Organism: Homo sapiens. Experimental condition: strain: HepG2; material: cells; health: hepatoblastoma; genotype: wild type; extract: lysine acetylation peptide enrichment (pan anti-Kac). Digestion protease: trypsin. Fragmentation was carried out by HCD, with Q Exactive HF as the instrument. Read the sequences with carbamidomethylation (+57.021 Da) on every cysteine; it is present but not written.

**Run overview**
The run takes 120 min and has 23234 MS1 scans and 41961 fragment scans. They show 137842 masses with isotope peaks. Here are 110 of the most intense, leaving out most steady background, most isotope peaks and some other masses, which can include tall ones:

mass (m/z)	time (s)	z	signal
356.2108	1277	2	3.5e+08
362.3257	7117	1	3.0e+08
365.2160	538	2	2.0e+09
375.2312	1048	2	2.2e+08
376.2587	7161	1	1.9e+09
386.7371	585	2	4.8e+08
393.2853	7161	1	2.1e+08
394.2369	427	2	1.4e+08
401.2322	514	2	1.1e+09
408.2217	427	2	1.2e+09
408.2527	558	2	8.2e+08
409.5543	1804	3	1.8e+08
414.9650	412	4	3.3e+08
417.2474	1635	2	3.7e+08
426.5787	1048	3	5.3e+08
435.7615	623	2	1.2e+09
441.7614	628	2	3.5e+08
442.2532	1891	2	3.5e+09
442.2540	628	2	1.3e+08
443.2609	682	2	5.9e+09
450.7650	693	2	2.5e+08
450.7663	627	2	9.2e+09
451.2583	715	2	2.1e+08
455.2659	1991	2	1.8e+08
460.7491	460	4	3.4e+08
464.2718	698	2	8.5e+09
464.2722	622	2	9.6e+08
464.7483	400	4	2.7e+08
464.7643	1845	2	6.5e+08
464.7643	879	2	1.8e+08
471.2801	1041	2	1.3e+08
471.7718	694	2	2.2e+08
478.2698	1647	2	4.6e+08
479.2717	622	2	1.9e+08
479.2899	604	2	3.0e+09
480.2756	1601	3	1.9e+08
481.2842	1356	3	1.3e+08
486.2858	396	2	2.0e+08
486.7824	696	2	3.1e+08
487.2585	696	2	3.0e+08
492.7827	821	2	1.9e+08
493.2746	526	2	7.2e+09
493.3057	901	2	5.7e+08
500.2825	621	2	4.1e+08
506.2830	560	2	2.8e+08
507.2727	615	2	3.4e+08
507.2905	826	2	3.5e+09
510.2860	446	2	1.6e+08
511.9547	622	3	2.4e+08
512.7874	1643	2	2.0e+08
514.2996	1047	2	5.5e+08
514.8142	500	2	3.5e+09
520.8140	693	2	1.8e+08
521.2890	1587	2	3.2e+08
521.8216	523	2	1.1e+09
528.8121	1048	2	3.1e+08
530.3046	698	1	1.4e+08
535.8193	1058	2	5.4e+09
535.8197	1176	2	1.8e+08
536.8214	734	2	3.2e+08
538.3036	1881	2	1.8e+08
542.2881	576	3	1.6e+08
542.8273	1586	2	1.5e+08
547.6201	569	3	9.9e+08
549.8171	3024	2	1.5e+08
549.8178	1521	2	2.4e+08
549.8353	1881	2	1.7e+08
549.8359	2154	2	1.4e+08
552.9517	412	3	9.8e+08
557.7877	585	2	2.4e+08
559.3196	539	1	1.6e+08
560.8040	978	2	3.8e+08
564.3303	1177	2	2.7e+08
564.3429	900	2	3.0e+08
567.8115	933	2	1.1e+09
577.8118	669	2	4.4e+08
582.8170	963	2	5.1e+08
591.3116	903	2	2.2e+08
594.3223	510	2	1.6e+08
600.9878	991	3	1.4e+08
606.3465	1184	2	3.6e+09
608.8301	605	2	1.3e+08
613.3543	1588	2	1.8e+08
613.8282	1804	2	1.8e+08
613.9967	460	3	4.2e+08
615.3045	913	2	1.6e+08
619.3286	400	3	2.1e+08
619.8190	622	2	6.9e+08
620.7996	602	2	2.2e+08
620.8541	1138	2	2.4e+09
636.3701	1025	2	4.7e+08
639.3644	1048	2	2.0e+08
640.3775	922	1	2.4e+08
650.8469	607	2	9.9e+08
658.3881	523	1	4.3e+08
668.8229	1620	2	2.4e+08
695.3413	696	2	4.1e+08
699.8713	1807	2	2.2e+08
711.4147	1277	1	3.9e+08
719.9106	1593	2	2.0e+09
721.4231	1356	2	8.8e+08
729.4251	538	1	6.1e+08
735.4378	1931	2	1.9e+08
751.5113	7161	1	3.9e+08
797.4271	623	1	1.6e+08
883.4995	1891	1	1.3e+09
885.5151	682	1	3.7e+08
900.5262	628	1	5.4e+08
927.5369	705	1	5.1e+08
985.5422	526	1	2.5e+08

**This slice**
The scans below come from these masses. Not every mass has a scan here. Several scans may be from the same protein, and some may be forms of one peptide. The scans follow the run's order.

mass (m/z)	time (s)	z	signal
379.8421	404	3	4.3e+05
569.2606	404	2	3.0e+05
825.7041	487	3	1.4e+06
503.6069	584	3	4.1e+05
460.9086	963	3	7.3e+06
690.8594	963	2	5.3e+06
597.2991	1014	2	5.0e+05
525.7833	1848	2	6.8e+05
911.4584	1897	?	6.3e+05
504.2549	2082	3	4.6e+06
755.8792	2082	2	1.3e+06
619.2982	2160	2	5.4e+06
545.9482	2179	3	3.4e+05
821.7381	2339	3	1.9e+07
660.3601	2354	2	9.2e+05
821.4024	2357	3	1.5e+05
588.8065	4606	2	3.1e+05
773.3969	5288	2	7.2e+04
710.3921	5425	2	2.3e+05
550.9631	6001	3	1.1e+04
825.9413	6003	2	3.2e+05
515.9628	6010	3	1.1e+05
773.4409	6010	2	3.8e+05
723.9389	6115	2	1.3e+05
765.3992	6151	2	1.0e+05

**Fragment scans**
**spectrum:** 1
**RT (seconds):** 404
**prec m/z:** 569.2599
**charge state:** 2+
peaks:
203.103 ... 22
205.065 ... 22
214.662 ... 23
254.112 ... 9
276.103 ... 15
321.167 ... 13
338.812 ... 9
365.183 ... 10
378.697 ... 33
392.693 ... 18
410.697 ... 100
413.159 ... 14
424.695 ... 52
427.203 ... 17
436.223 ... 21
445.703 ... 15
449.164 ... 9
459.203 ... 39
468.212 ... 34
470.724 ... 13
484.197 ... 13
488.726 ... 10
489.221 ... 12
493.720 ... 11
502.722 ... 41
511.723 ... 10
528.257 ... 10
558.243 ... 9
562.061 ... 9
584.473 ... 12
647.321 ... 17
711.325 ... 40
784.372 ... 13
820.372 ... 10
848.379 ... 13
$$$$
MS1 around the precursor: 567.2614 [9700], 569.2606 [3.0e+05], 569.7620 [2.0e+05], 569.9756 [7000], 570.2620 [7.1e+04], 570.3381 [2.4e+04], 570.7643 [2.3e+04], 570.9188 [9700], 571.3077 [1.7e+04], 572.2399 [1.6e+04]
Proposed peptide: M(+15.99)GAHAGK(+42.01)HSSP - almost certain, 99%
Protein: Pre-mRNA-splicing factor RBM22 (RBM22, Q9NW64)
Peak annotations: b8(2+) at 424.695 | b10-H2O(2+) at 502.722 | b7 at 711.325 | b9-H2O(2+) at 459.203 | b9(2+) at 468.212 | b2 at 205.065 | y2 at 203.103 | b7-CH4SO at 647.321 | b3 at 276.103 | b4 at 413.159 | b5 at 484.197 | b8 at 848.379 | b10(2+) at 511.723

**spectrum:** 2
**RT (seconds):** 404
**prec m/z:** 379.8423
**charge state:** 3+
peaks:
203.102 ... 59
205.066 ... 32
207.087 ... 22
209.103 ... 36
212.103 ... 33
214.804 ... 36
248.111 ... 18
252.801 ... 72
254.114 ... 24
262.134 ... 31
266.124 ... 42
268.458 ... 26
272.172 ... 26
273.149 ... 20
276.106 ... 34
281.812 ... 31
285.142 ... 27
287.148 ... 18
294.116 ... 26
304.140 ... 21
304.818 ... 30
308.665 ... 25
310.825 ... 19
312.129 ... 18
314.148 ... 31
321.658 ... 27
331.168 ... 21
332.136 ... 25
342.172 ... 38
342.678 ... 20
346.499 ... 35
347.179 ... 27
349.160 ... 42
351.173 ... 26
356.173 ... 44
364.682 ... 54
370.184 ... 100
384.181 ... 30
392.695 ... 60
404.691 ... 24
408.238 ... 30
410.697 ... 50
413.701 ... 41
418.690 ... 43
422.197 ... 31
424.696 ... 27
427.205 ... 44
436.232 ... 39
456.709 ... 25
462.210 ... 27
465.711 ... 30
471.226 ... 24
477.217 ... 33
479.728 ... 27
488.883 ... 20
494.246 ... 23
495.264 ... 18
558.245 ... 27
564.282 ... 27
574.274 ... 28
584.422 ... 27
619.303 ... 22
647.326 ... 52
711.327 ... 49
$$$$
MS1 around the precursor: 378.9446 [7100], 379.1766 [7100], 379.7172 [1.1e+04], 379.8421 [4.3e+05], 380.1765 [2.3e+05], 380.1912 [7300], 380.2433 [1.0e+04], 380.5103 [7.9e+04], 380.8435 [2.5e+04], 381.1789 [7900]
The same neutral mass as scan 1, at another charge and at about the same time. Shared peaks include scan 1's b2, b3, b7, b8(2+) and y2.
Proposed peptide: M(+15.99)GAHAGK(+42.01)HSSP - highly likely, 90%
Protein: Pre-mRNA-splicing factor RBM22 (RBM22, Q9NW64)
Peak annotations: y2 at 203.102 | b7-CH4SO at 647.326 | b7 at 711.327 | b7(2+) at 356.173 | y4 at 427.205 | b3 at 276.106 | b3-CH4SO at 212.103 | b2 at 205.066 | b8(2+) at 424.696 | b4(2+) at 207.087 | a3 at 248.111

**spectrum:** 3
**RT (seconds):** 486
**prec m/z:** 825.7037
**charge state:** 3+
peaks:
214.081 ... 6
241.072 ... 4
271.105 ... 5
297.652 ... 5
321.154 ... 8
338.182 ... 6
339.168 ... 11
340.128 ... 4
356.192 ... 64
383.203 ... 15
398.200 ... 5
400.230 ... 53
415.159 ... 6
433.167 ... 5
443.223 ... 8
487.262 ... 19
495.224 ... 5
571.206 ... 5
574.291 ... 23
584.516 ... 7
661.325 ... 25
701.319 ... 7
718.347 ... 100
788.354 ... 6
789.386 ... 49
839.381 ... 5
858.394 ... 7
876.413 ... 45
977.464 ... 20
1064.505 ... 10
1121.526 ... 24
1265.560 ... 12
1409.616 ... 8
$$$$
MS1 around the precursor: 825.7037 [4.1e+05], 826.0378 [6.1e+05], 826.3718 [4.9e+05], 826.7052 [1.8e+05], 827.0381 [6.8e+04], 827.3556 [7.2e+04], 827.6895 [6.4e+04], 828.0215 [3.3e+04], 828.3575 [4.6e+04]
Proposed peptide: none found

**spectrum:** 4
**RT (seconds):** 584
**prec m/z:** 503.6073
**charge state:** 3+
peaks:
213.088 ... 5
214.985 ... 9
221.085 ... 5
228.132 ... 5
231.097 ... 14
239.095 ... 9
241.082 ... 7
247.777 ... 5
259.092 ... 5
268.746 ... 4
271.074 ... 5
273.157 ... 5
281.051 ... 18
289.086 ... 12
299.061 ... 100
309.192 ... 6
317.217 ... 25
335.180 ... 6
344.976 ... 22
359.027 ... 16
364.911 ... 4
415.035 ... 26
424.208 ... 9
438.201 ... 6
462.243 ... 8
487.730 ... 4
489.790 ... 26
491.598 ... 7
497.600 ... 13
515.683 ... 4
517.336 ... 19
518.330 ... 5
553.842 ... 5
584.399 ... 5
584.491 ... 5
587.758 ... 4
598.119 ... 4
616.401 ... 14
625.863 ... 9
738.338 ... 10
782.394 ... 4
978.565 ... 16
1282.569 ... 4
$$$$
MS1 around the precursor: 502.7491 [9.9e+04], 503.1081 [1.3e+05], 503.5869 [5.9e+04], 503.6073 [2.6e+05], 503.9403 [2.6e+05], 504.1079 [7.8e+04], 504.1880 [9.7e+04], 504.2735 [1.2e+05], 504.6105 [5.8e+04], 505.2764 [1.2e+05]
Proposed peptide: EESGKPGAHVTVK(+42.01)K - more likely than not, 80%; alternatively EESGKPGAHVTVKK(+42.01) - less likely, 5%
Protein: Heterogeneous nuclear ribonucleoproteins A2/B1 (HNRNPA2B1, P22626)
Peak annotations under the best match: y9(2+) at 489.790 | y2 at 317.217 | y4 at 517.336 | y9 at 978.565 | y5 at 616.401 | a2 at 231.097 | parent-H2O(3+) at 497.600 | b8-H2O at 738.338 | y12(2+) at 625.863 | internal-PGAHV at 462.243 | b2-H2O at 241.082 | b9-H2O(2+) at 438.201 | internal-SGK at 273.157 | b2 at 259.092 | y10(2+) at 553.842

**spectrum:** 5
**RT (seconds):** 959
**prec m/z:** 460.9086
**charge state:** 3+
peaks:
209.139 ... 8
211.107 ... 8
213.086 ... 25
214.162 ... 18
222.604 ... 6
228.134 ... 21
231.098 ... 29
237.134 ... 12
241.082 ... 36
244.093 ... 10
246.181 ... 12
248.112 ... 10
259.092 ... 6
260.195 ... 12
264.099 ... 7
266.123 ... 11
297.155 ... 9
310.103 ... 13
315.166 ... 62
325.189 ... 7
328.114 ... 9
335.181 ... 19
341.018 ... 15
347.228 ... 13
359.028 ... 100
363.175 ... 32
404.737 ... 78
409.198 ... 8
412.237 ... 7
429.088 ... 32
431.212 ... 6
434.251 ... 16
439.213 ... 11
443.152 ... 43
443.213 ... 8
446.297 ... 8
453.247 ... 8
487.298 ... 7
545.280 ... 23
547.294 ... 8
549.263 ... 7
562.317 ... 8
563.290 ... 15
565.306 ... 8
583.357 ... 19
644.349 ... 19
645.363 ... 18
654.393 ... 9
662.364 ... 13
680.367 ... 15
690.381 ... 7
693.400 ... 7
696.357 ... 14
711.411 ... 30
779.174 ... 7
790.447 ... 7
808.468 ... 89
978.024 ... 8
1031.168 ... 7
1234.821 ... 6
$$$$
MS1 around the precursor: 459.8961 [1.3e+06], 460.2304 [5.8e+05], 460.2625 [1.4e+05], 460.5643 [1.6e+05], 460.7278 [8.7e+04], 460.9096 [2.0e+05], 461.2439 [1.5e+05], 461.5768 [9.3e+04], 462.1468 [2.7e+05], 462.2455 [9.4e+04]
Proposed peptide: EESGK(+42.01)PGAHVTVK - almost certain, 99%
Protein: Heterogeneous nuclear ribonucleoproteins A2/B1 (HNRNPA2B1, P22626)
Peak annotations: y8 at 808.468 | y8(2+) at 404.737 | internal-SGK(+42.01) at 315.166 | b2-H2O at 241.082 | internal-PGAH at 363.175 | y7 at 711.411 | a2 at 231.098 | y5 at 583.357 | internal-PGAHVT at 563.290 | y3 at 347.228 | y2 at 246.181 | internal-GAH at 266.123 | y6 at 654.393 | b3-H2O at 328.114 | internal-SGK(+42.01)-H2O at 297.155 | y4 at 446.297 | internal-GK(+42.01)P at 325.189 | y7-H2O at 693.400 | b2 at 259.092

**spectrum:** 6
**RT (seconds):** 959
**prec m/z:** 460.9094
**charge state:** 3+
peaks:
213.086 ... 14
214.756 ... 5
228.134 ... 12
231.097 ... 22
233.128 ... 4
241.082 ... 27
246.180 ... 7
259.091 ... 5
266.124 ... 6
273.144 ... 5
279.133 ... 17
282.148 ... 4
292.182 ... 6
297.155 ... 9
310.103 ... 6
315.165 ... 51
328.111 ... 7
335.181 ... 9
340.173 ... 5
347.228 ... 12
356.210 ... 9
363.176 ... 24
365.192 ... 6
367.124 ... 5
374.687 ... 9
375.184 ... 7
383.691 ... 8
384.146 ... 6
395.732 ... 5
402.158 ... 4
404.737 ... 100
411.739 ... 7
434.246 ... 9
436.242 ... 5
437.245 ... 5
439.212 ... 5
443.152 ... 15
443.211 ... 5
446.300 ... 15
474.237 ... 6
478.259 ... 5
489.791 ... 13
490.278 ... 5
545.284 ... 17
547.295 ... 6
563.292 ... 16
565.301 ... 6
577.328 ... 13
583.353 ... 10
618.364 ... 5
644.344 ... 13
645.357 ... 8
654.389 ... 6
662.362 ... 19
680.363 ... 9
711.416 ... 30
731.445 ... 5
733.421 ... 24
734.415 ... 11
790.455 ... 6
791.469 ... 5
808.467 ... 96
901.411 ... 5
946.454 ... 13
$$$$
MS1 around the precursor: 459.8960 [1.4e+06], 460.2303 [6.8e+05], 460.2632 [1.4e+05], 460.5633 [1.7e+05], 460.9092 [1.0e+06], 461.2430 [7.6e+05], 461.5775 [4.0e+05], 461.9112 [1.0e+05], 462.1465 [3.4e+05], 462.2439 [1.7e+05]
The same precursor as scan 5 and at about the same time. Recurring here: scan 5's y2, y3, y4, y5, y6, y7, y8 and y8(2+).
Proposed peptide: EESGK(+42.01)PGAHVTVK - almost certain, 99%
Protein: Heterogeneous nuclear ribonucleoproteins A2/B1 (HNRNPA2B1, P22626)
Peak annotations: y8(2+) at 404.737 | y8 at 808.467 | internal-SGK(+42.01) at 315.165 | y7 at 711.416 | b2-H2O at 241.082 | internal-PGAH at 363.176 | a2 at 231.097 | internal-PGAHVT at 563.292 | y4 at 446.300 | y9(2+) at 489.791 | internal-GK(+42.01) at 228.134 | y3 at 347.228 | y5 at 583.353 | y7(2+) at 356.210 | internal-SGK(+42.01)-H2O at 297.155 | y2 at 246.180 | b3-H2O at 328.111 | internal-GAHV at 365.192 | y8-H2O at 790.455 | y6 at 654.389 | internal-GAH at 266.124 | y5(2+) at 292.182 | y8-H2O(2+) at 395.732 | b2 at 259.091

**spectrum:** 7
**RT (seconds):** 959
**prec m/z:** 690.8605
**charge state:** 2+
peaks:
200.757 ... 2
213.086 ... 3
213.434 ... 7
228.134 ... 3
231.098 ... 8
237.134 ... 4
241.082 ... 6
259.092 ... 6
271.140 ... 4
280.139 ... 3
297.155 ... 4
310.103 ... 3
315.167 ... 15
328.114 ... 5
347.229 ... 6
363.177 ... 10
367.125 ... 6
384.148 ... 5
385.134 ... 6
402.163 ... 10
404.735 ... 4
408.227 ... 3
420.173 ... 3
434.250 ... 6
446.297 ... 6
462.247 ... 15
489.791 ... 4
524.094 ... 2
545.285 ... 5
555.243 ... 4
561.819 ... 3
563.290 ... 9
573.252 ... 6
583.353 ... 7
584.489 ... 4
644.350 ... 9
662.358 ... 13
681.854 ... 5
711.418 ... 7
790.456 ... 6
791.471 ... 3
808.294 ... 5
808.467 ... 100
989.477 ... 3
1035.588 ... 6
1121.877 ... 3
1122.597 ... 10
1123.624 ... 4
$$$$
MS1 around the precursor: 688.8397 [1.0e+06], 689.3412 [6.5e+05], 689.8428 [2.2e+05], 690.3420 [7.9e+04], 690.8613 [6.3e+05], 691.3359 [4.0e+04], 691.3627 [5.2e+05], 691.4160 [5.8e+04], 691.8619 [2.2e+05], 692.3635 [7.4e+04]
The same neutral mass as scan 6, at another charge and at about the same time. Shared peaks include that scan's b2, y3, y4, y5, y7, y8, y8(2+) and y9(2+).
Proposed peptide: EESGK(+42.01)PGAHVTVK - almost certain, 99%
Protein: Heterogeneous nuclear ribonucleoproteins A2/B1 (HNRNPA2B1, P22626)
Peak annotations: y8 at 808.467 | internal-PGAHV at 462.247 | internal-SGK(+42.01) at 315.167 | internal-PGAH at 363.177 | internal-PGAHVT at 563.290 | a2 at 231.098 | y5 at 583.353 | y7 at 711.418 | y4 at 446.297 | b2-H2O at 241.082 | y10 at 1035.588 | y8-H2O at 790.456 | y3 at 347.229 | b4-H2O at 385.134 | b5 at 573.252 | b2 at 259.092 | b3-H2O at 328.114 | parent-H2O(2+) at 681.854 | b5-H2O at 555.243 | internal-SGK(+42.01)-H2O at 297.155 | internal-HV at 237.134 | y8(2+) at 404.735 | y9(2+) at 489.791 | internal-GK(+42.01) at 228.134 | y11(2+) at 561.819

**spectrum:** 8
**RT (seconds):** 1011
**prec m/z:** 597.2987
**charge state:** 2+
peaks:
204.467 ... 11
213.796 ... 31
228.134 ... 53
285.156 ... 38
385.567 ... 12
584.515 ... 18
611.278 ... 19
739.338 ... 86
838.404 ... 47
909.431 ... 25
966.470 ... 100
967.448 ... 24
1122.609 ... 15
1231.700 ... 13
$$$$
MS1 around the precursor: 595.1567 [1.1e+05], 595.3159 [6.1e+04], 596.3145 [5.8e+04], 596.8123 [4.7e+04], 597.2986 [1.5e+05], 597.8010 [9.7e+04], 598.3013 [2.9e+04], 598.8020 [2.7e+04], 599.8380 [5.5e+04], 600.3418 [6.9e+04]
Proposed peptide: GK(+42.01)GAVGAYGSER - highly likely, 85%; alternatively (+42.01)-GKGAVGAYGSER - less likely, 5%
Protein: Tuftelin-interacting protein 11 (TFIP11, Q9UBB9)
Peak annotations under the best match: y10 at 966.470 | y7 at 739.338 | b2 at 228.134 | y8 at 838.404 | b3 at 285.156 | y5 at 611.278

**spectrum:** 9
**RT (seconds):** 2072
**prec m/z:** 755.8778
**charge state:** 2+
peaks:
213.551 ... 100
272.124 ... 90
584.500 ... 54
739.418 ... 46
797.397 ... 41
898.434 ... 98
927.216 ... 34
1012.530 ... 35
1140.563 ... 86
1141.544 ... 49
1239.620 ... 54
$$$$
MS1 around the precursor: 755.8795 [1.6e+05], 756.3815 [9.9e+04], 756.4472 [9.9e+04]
Proposed peptide: DGVVEITGK(+42.01)HEER - highly likely, 90%
Protein: Heat shock protein beta-1 (HSPB1, P04792)
Peak annotations: y7 at 898.434 | b3 at 272.124 | y9 at 1140.563 | y10 at 1239.620 | y6 at 797.397

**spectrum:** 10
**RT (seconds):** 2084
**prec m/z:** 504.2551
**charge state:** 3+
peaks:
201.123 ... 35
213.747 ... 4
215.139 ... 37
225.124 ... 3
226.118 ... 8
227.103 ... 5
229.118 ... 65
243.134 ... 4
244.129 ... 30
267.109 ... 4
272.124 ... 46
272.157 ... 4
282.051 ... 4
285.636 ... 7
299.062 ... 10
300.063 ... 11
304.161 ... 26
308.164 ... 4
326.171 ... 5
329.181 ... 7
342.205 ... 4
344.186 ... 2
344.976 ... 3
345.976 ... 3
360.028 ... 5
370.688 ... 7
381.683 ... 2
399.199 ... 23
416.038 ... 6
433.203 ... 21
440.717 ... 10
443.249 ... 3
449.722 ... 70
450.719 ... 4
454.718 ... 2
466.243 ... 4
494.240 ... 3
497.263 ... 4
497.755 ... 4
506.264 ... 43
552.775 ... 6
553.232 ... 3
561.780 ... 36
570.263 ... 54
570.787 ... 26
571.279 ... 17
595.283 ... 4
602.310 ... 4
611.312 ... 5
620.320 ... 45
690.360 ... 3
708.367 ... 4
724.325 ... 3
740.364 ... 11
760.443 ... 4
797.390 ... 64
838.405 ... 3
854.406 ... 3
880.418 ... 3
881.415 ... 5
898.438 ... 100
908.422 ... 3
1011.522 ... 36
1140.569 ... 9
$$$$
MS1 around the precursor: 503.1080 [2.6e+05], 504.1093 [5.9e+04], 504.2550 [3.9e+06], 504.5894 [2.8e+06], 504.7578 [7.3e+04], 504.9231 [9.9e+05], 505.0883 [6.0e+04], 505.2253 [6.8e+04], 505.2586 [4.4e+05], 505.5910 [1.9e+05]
Same neutral mass as scan 9, at another charge and at about the same time. Recurring here: that scan's b3, y6, y7 and y9.
Proposed peptide: DGVVEITGK(+42.01)HEER - almost certain, 99%
Protein: Heat shock protein beta-1 (HSPB1, P04792)
Peak annotations: y7 at 898.438 | y7(2+) at 449.722 | internal-VE at 229.118 | y6 at 797.390 | y4 at 570.263 | b3 at 272.124 | y10(2+) at 620.320 | y8(2+) at 506.264 | internal-IT at 215.139 | y8 at 1011.522 | y9-H2O(2+) at 561.780 | internal-VE-CO at 201.123 | a3 at 244.129 | y9(2+) at 570.787 | y2 at 304.161 | y6(2+) at 399.199 | y3 at 433.203 | y5 at 740.364 | y7-H2O(2+) at 440.717 | y9 at 1140.569 | internal-TGK(+42.01) at 329.181 | y5(2+) at 370.688 | y4(2+) at 285.636 | y7-NH3 at 881.415 | y10-H2O(2+) at 611.312 | internal-EI at 243.134 | internal-HE at 267.109 | internal-TGK(+42.01)H at 466.243 | internal-VEI at 342.205 | y8-H2O(2+) at 497.263 | y8-NH3(2+) at 497.755 | internal-VEIT at 443.249 | internal-EI-H2O at 225.124 | y4-NH3 at 553.232 | y7-H2O at 880.418

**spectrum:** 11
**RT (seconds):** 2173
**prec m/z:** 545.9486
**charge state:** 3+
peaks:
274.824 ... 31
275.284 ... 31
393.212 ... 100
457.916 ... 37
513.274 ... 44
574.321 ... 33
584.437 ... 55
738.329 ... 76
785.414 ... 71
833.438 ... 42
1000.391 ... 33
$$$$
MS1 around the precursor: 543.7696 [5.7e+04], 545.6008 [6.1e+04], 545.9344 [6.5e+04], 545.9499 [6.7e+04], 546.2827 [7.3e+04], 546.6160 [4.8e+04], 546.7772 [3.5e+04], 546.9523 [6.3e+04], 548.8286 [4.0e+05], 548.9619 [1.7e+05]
Proposed peptide: GMHQK(+42.01)GGIPNVEGAAK - about even, 55%
Protein: Guanine nucleotide-binding protein-like 3 (GNL3, Q9BVP2), if the peptide is right
Peak annotations: y8(2+) at 393.212 | b7 at 738.329 | y8 at 785.414 | y6 at 574.321

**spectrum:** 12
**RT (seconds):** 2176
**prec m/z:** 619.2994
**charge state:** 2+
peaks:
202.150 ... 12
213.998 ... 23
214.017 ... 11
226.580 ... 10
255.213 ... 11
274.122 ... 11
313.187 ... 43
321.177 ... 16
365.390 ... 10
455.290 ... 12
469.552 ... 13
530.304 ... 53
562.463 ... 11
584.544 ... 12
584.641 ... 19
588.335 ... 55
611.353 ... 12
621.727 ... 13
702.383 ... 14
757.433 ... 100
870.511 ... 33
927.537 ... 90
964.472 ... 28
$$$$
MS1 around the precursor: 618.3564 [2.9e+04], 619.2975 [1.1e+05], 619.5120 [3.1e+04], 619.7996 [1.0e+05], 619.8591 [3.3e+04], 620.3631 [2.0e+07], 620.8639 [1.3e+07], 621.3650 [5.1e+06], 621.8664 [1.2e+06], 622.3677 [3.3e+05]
Proposed peptide: LCDFNPK(+42.01)SSK - highly likely, 90%
Protein: Clathrin light chain A (CLTA, P09496) (or a close relative)
Peak annotations: y5 at 588.335 | y8 at 964.472 | y3 at 321.177 | y6 at 702.383 | b2 at 274.122

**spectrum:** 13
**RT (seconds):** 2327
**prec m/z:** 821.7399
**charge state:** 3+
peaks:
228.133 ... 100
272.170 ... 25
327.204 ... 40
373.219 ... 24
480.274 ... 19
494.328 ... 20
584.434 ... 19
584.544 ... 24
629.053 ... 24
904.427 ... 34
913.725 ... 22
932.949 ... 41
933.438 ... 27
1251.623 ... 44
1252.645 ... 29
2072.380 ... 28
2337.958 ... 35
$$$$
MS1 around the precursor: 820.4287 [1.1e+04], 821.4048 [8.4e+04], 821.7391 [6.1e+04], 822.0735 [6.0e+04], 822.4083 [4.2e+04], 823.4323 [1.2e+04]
Proposed peptide: GK(+42.01)VEAAGPGGESEPTGSGGTLAHTPR with an M+1 precursor - highly likely, 90%
Protein: Histone-lysine N-methyltransferase 2B (KMT2B, Q9UMN6)
Peak annotations: b2 at 228.133 | y13 at 1251.623 | y20(2+) at 932.949 | b3 at 327.204 | y19(2+) at 904.427 | y2 at 272.170 | y3 at 373.219

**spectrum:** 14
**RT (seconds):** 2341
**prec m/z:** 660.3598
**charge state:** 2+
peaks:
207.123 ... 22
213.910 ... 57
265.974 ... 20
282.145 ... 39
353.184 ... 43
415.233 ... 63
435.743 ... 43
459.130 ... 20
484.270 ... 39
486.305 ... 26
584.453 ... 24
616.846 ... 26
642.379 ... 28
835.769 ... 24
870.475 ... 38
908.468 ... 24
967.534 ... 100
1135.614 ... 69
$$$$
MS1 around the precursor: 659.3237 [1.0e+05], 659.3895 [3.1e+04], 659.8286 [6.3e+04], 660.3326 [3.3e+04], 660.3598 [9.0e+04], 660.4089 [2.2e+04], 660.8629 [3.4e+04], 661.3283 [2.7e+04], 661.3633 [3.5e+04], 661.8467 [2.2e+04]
Proposed peptide: SPPAPPPYK(+42.01)APR - highly likely, 90%
Protein: Histone-lysine N-methyltransferase 2B (KMT2B, Q9UMN6)
Peak annotations: y8 at 967.534 | y10 at 1135.614 | y7(2+) at 435.743 | b4 at 353.184 | b3 at 282.145 | y8(2+) at 484.270 | y7 at 870.475 | y11(2+) at 616.846

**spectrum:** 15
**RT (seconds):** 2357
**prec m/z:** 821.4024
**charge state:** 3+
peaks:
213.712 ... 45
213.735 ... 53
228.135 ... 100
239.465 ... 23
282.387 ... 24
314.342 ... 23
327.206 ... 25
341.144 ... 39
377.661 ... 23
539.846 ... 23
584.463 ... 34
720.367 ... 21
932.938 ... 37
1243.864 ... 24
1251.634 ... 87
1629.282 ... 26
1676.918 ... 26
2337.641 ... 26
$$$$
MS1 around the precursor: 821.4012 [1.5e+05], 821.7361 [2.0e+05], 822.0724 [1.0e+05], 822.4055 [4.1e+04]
Proposed peptide: GK(+42.01)VEAAGPGGESEPTGSGGTLAHTPR - about even, 60%
Protein: Histone-lysine N-methyltransferase 2B (KMT2B, Q9UMN6), if the peptide is right
Peak annotations: b2 at 228.135 | y13 at 1251.634 | internal-PGGE at 341.144 | y20(2+) at 932.938 | b3 at 327.206

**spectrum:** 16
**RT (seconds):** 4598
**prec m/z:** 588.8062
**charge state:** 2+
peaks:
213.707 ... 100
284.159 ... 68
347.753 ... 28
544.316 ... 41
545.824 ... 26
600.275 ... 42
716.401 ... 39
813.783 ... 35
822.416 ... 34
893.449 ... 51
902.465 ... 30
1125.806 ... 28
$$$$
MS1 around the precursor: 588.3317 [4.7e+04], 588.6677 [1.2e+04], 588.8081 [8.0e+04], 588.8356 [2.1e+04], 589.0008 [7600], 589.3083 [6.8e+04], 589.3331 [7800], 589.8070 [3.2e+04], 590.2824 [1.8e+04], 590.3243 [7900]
Proposed peptide: (+42.01)-AK(+42.01)AYDHLFK - highly likely, 90%
Protein: Ras-related protein Rab-13 (RAB13, P51153)
Peak annotations: b2 at 284.159 | y7 at 893.449 | y4 at 544.316 | y6 at 822.416

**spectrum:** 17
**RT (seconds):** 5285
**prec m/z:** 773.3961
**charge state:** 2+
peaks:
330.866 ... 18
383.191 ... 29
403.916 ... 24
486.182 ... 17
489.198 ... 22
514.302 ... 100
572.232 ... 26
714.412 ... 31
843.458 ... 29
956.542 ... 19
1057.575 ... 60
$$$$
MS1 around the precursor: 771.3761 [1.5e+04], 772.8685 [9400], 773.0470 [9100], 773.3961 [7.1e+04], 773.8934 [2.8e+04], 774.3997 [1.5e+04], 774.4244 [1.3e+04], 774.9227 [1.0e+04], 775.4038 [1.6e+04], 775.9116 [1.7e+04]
Proposed peptide: (+42.01)-M(+15.99)EK(+42.01)TLETVPLER - highly likely, 90%
Protein: Heterogeneous nuclear ribonucleoproteins A2/B1 (HNRNPA2B1, P22626)
Peak annotations: y4 at 514.302 | y9 at 1057.575 | y6 at 714.412 | y7 at 843.458 | b4-H2O at 572.232 | b3 at 489.198 | y8 at 956.542

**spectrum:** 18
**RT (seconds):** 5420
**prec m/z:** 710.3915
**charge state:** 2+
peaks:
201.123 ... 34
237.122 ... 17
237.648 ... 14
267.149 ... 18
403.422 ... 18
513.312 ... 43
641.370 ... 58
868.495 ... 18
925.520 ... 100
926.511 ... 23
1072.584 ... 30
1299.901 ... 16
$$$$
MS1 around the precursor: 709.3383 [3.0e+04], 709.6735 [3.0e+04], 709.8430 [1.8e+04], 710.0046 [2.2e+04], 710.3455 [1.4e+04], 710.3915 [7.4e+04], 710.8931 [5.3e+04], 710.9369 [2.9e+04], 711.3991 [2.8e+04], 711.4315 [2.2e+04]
Proposed peptide: SLFFGGK(+42.01)GAPLQR - almost certain, 99%
Protein: tRNA endonuclease ANKZF1 (ANKZF1, Q9H8Y5)
Peak annotations: y9 at 925.520 | y6 at 641.370 | y4 at 513.312 | b2 at 201.123 | y10 at 1072.584 | y8 at 868.495

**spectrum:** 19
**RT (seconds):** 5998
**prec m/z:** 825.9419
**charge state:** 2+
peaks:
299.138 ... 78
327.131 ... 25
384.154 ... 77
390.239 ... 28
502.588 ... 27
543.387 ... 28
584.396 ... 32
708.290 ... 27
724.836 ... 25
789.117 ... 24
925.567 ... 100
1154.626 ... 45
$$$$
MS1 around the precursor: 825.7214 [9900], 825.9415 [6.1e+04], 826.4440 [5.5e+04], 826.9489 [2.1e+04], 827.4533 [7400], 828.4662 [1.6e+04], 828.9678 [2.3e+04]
Proposed peptide: YYGINDPVADK(+42.01)LLK - highly likely, 85%
Protein: Pre-mRNA-splicing factor RBM22 (RBM22, Q9NW64)
Peak annotations: y8 at 925.567 | a2 at 299.138 | b3 at 384.154 | y10 at 1154.626 | y4 at 543.387 | b6-H2O at 708.290 | b2 at 327.131

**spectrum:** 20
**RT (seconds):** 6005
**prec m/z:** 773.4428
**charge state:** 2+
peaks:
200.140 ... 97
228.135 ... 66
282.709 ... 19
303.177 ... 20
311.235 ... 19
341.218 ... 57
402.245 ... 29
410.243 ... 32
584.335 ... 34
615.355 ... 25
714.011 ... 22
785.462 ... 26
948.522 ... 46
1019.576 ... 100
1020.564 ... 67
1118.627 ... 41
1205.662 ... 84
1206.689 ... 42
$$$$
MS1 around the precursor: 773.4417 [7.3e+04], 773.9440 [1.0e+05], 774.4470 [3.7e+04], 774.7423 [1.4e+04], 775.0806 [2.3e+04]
Proposed peptide: NLLSVAYK(+42.01)NVVGAR - almost certain, 99%
Protein: 14-3-3 protein beta/alpha (YWHAB, P31946) (or a close relative)
Peak annotations: a2 at 200.140 | y11 at 1205.662 | b2 at 228.135 | b3 at 341.218 | y8 at 948.522 | y10 at 1118.627 | b4-H2O at 410.243 | y4 at 402.245 | y7 at 785.462 | y6 at 615.355 | y3 at 303.177

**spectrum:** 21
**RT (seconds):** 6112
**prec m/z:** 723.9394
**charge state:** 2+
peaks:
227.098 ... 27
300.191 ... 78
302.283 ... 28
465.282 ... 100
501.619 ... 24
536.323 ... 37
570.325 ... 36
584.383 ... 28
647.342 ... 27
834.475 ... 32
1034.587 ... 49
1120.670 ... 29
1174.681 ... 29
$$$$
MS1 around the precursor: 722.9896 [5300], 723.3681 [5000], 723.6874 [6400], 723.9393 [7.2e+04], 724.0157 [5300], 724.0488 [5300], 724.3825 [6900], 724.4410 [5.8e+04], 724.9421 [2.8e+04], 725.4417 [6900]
Proposed peptide: SVLISLK(+42.01)QAPLVH - highly likely, 90%
Protein: Clathrin light chain A (CLTA, P09496)
Peak annotations: y4 at 465.282 | b3 at 300.191 | y9 at 1034.587 | y5 at 536.323 | y7 at 834.475 | y6-NH3 at 647.342

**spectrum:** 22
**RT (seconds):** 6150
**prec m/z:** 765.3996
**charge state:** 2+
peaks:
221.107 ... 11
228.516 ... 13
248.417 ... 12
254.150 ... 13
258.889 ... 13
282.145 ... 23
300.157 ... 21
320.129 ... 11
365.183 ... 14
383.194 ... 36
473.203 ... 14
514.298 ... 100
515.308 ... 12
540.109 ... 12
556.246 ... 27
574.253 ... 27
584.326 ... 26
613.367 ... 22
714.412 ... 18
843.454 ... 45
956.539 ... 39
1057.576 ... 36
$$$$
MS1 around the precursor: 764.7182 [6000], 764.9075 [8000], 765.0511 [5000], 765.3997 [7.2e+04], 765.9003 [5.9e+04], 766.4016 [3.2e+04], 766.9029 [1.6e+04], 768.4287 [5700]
Against scan 17, this peptide measures about 15.99 Da lighter. Recurring here: scan 17's y4, y6, y7, y8 and y9. Shifted by that mass: that scan's b3 to 473.203.
Proposed peptide: (+42.01)-MEK(+42.01)TLETVPLER - almost certain, 99%
Protein: Heterogeneous nuclear ribonucleoproteins A2/B1 (HNRNPA2B1, P22626)
Peak annotations: y4 at 514.298 | y7 at 843.454 | y8 at 956.539 | y9 at 1057.576 | b4-H2O at 556.246 | b4 at 574.253 | internal-EK(+42.01)-H2O at 282.145 | y5 at 613.367 | internal-EK(+42.01) at 300.157 | y6 at 714.412 | b3 at 473.203

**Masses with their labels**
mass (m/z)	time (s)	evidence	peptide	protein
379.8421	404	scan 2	M(+15.99)GAHAGK(+42.01)HSSP	RBM22
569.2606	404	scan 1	M(+15.99)GAHAGK(+42.01)HSSP	RBM22
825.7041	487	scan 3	unknown	-
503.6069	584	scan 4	EESGKPGAHVTVK(+42.01)K (site uncertain)	HNRNPA2B1
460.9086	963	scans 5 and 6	EESGK(+42.01)PGAHVTVK	HNRNPA2B1
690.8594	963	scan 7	EESGK(+42.01)PGAHVTVK	HNRNPA2B1
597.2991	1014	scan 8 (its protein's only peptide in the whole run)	GK(+42.01)GAVGAYGSER (site uncertain)	TFIP11 (rests on one peptide)
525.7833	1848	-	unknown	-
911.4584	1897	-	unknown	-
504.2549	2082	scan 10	DGVVEITGK(+42.01)HEER	HSPB1
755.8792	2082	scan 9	DGVVEITGK(+42.01)HEER	HSPB1
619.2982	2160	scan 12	LCDFNPK(+42.01)SSK	CLTA (or a close relative)
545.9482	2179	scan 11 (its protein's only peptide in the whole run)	GMHQK(+42.01)GGIPNVEGAAK (uncertain)	GNL3, if the peptide is right (rests on one peptide)
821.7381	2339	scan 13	GK(+42.01)VEAAGPGGESEPTGSGGTLAHTPR with an M+1 precursor	KMT2B
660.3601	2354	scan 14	SPPAPPPYK(+42.01)APR	KMT2B
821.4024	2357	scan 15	GK(+42.01)VEAAGPGGESEPTGSGGTLAHTPR (uncertain)	KMT2B, if the peptide is right
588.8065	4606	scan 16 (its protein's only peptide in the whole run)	(+42.01)-AK(+42.01)AYDHLFK	RAB13 (rests on one peptide)
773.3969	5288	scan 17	(+42.01)-M(+15.99)EK(+42.01)TLETVPLER	HNRNPA2B1
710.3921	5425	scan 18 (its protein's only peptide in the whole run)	SLFFGGK(+42.01)GAPLQR	ANKZF1 (rests on one peptide)
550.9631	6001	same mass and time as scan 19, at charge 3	YYGINDPVADK(+42.01)LLK	RBM22
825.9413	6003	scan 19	YYGINDPVADK(+42.01)LLK	RBM22
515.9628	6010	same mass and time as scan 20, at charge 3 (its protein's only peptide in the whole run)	NLLSVAYK(+42.01)NVVGAR	YWHAB (or a close relative) (rests on one peptide)
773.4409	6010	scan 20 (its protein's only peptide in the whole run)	NLLSVAYK(+42.01)NVVGAR	YWHAB (or a close relative) (rests on one peptide)
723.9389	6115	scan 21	SVLISLK(+42.01)QAPLVH	CLTA
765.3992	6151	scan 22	(+42.01)-MEK(+42.01)TLETVPLER	HNRNPA2B1

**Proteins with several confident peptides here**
- Scans 1, 2 and 19: 2 peptides of Pre-mRNA-splicing factor RBM22 (RBM22, Q9NW64). These scans cover residues 202-215 and 410-420 of its 420 residues.
- Scans 4, 5, 6, 7, 17 and 22: 3 peptides of Heterogeneous nuclear ribonucleoproteins A2/B1 (HNRNPA2B1, P22626). These scans cover residues 1-12 and 100-113 of its 353 residues.
- Scans 12 and 21: 2 peptides of Clathrin light chain A (CLTA, P09496). These scans cover residues 217-226 and 236-248 of its 248 residues. 1 of the peptides could also come from a close relative.
- Scans 13 and 14: 2 peptides of Histone-lysine N-methyltransferase 2B (KMT2B, Q9UMN6). These scans cover residues 925-950 and 2288-2299 of its 2715 residues. Scan 15 may belong here too.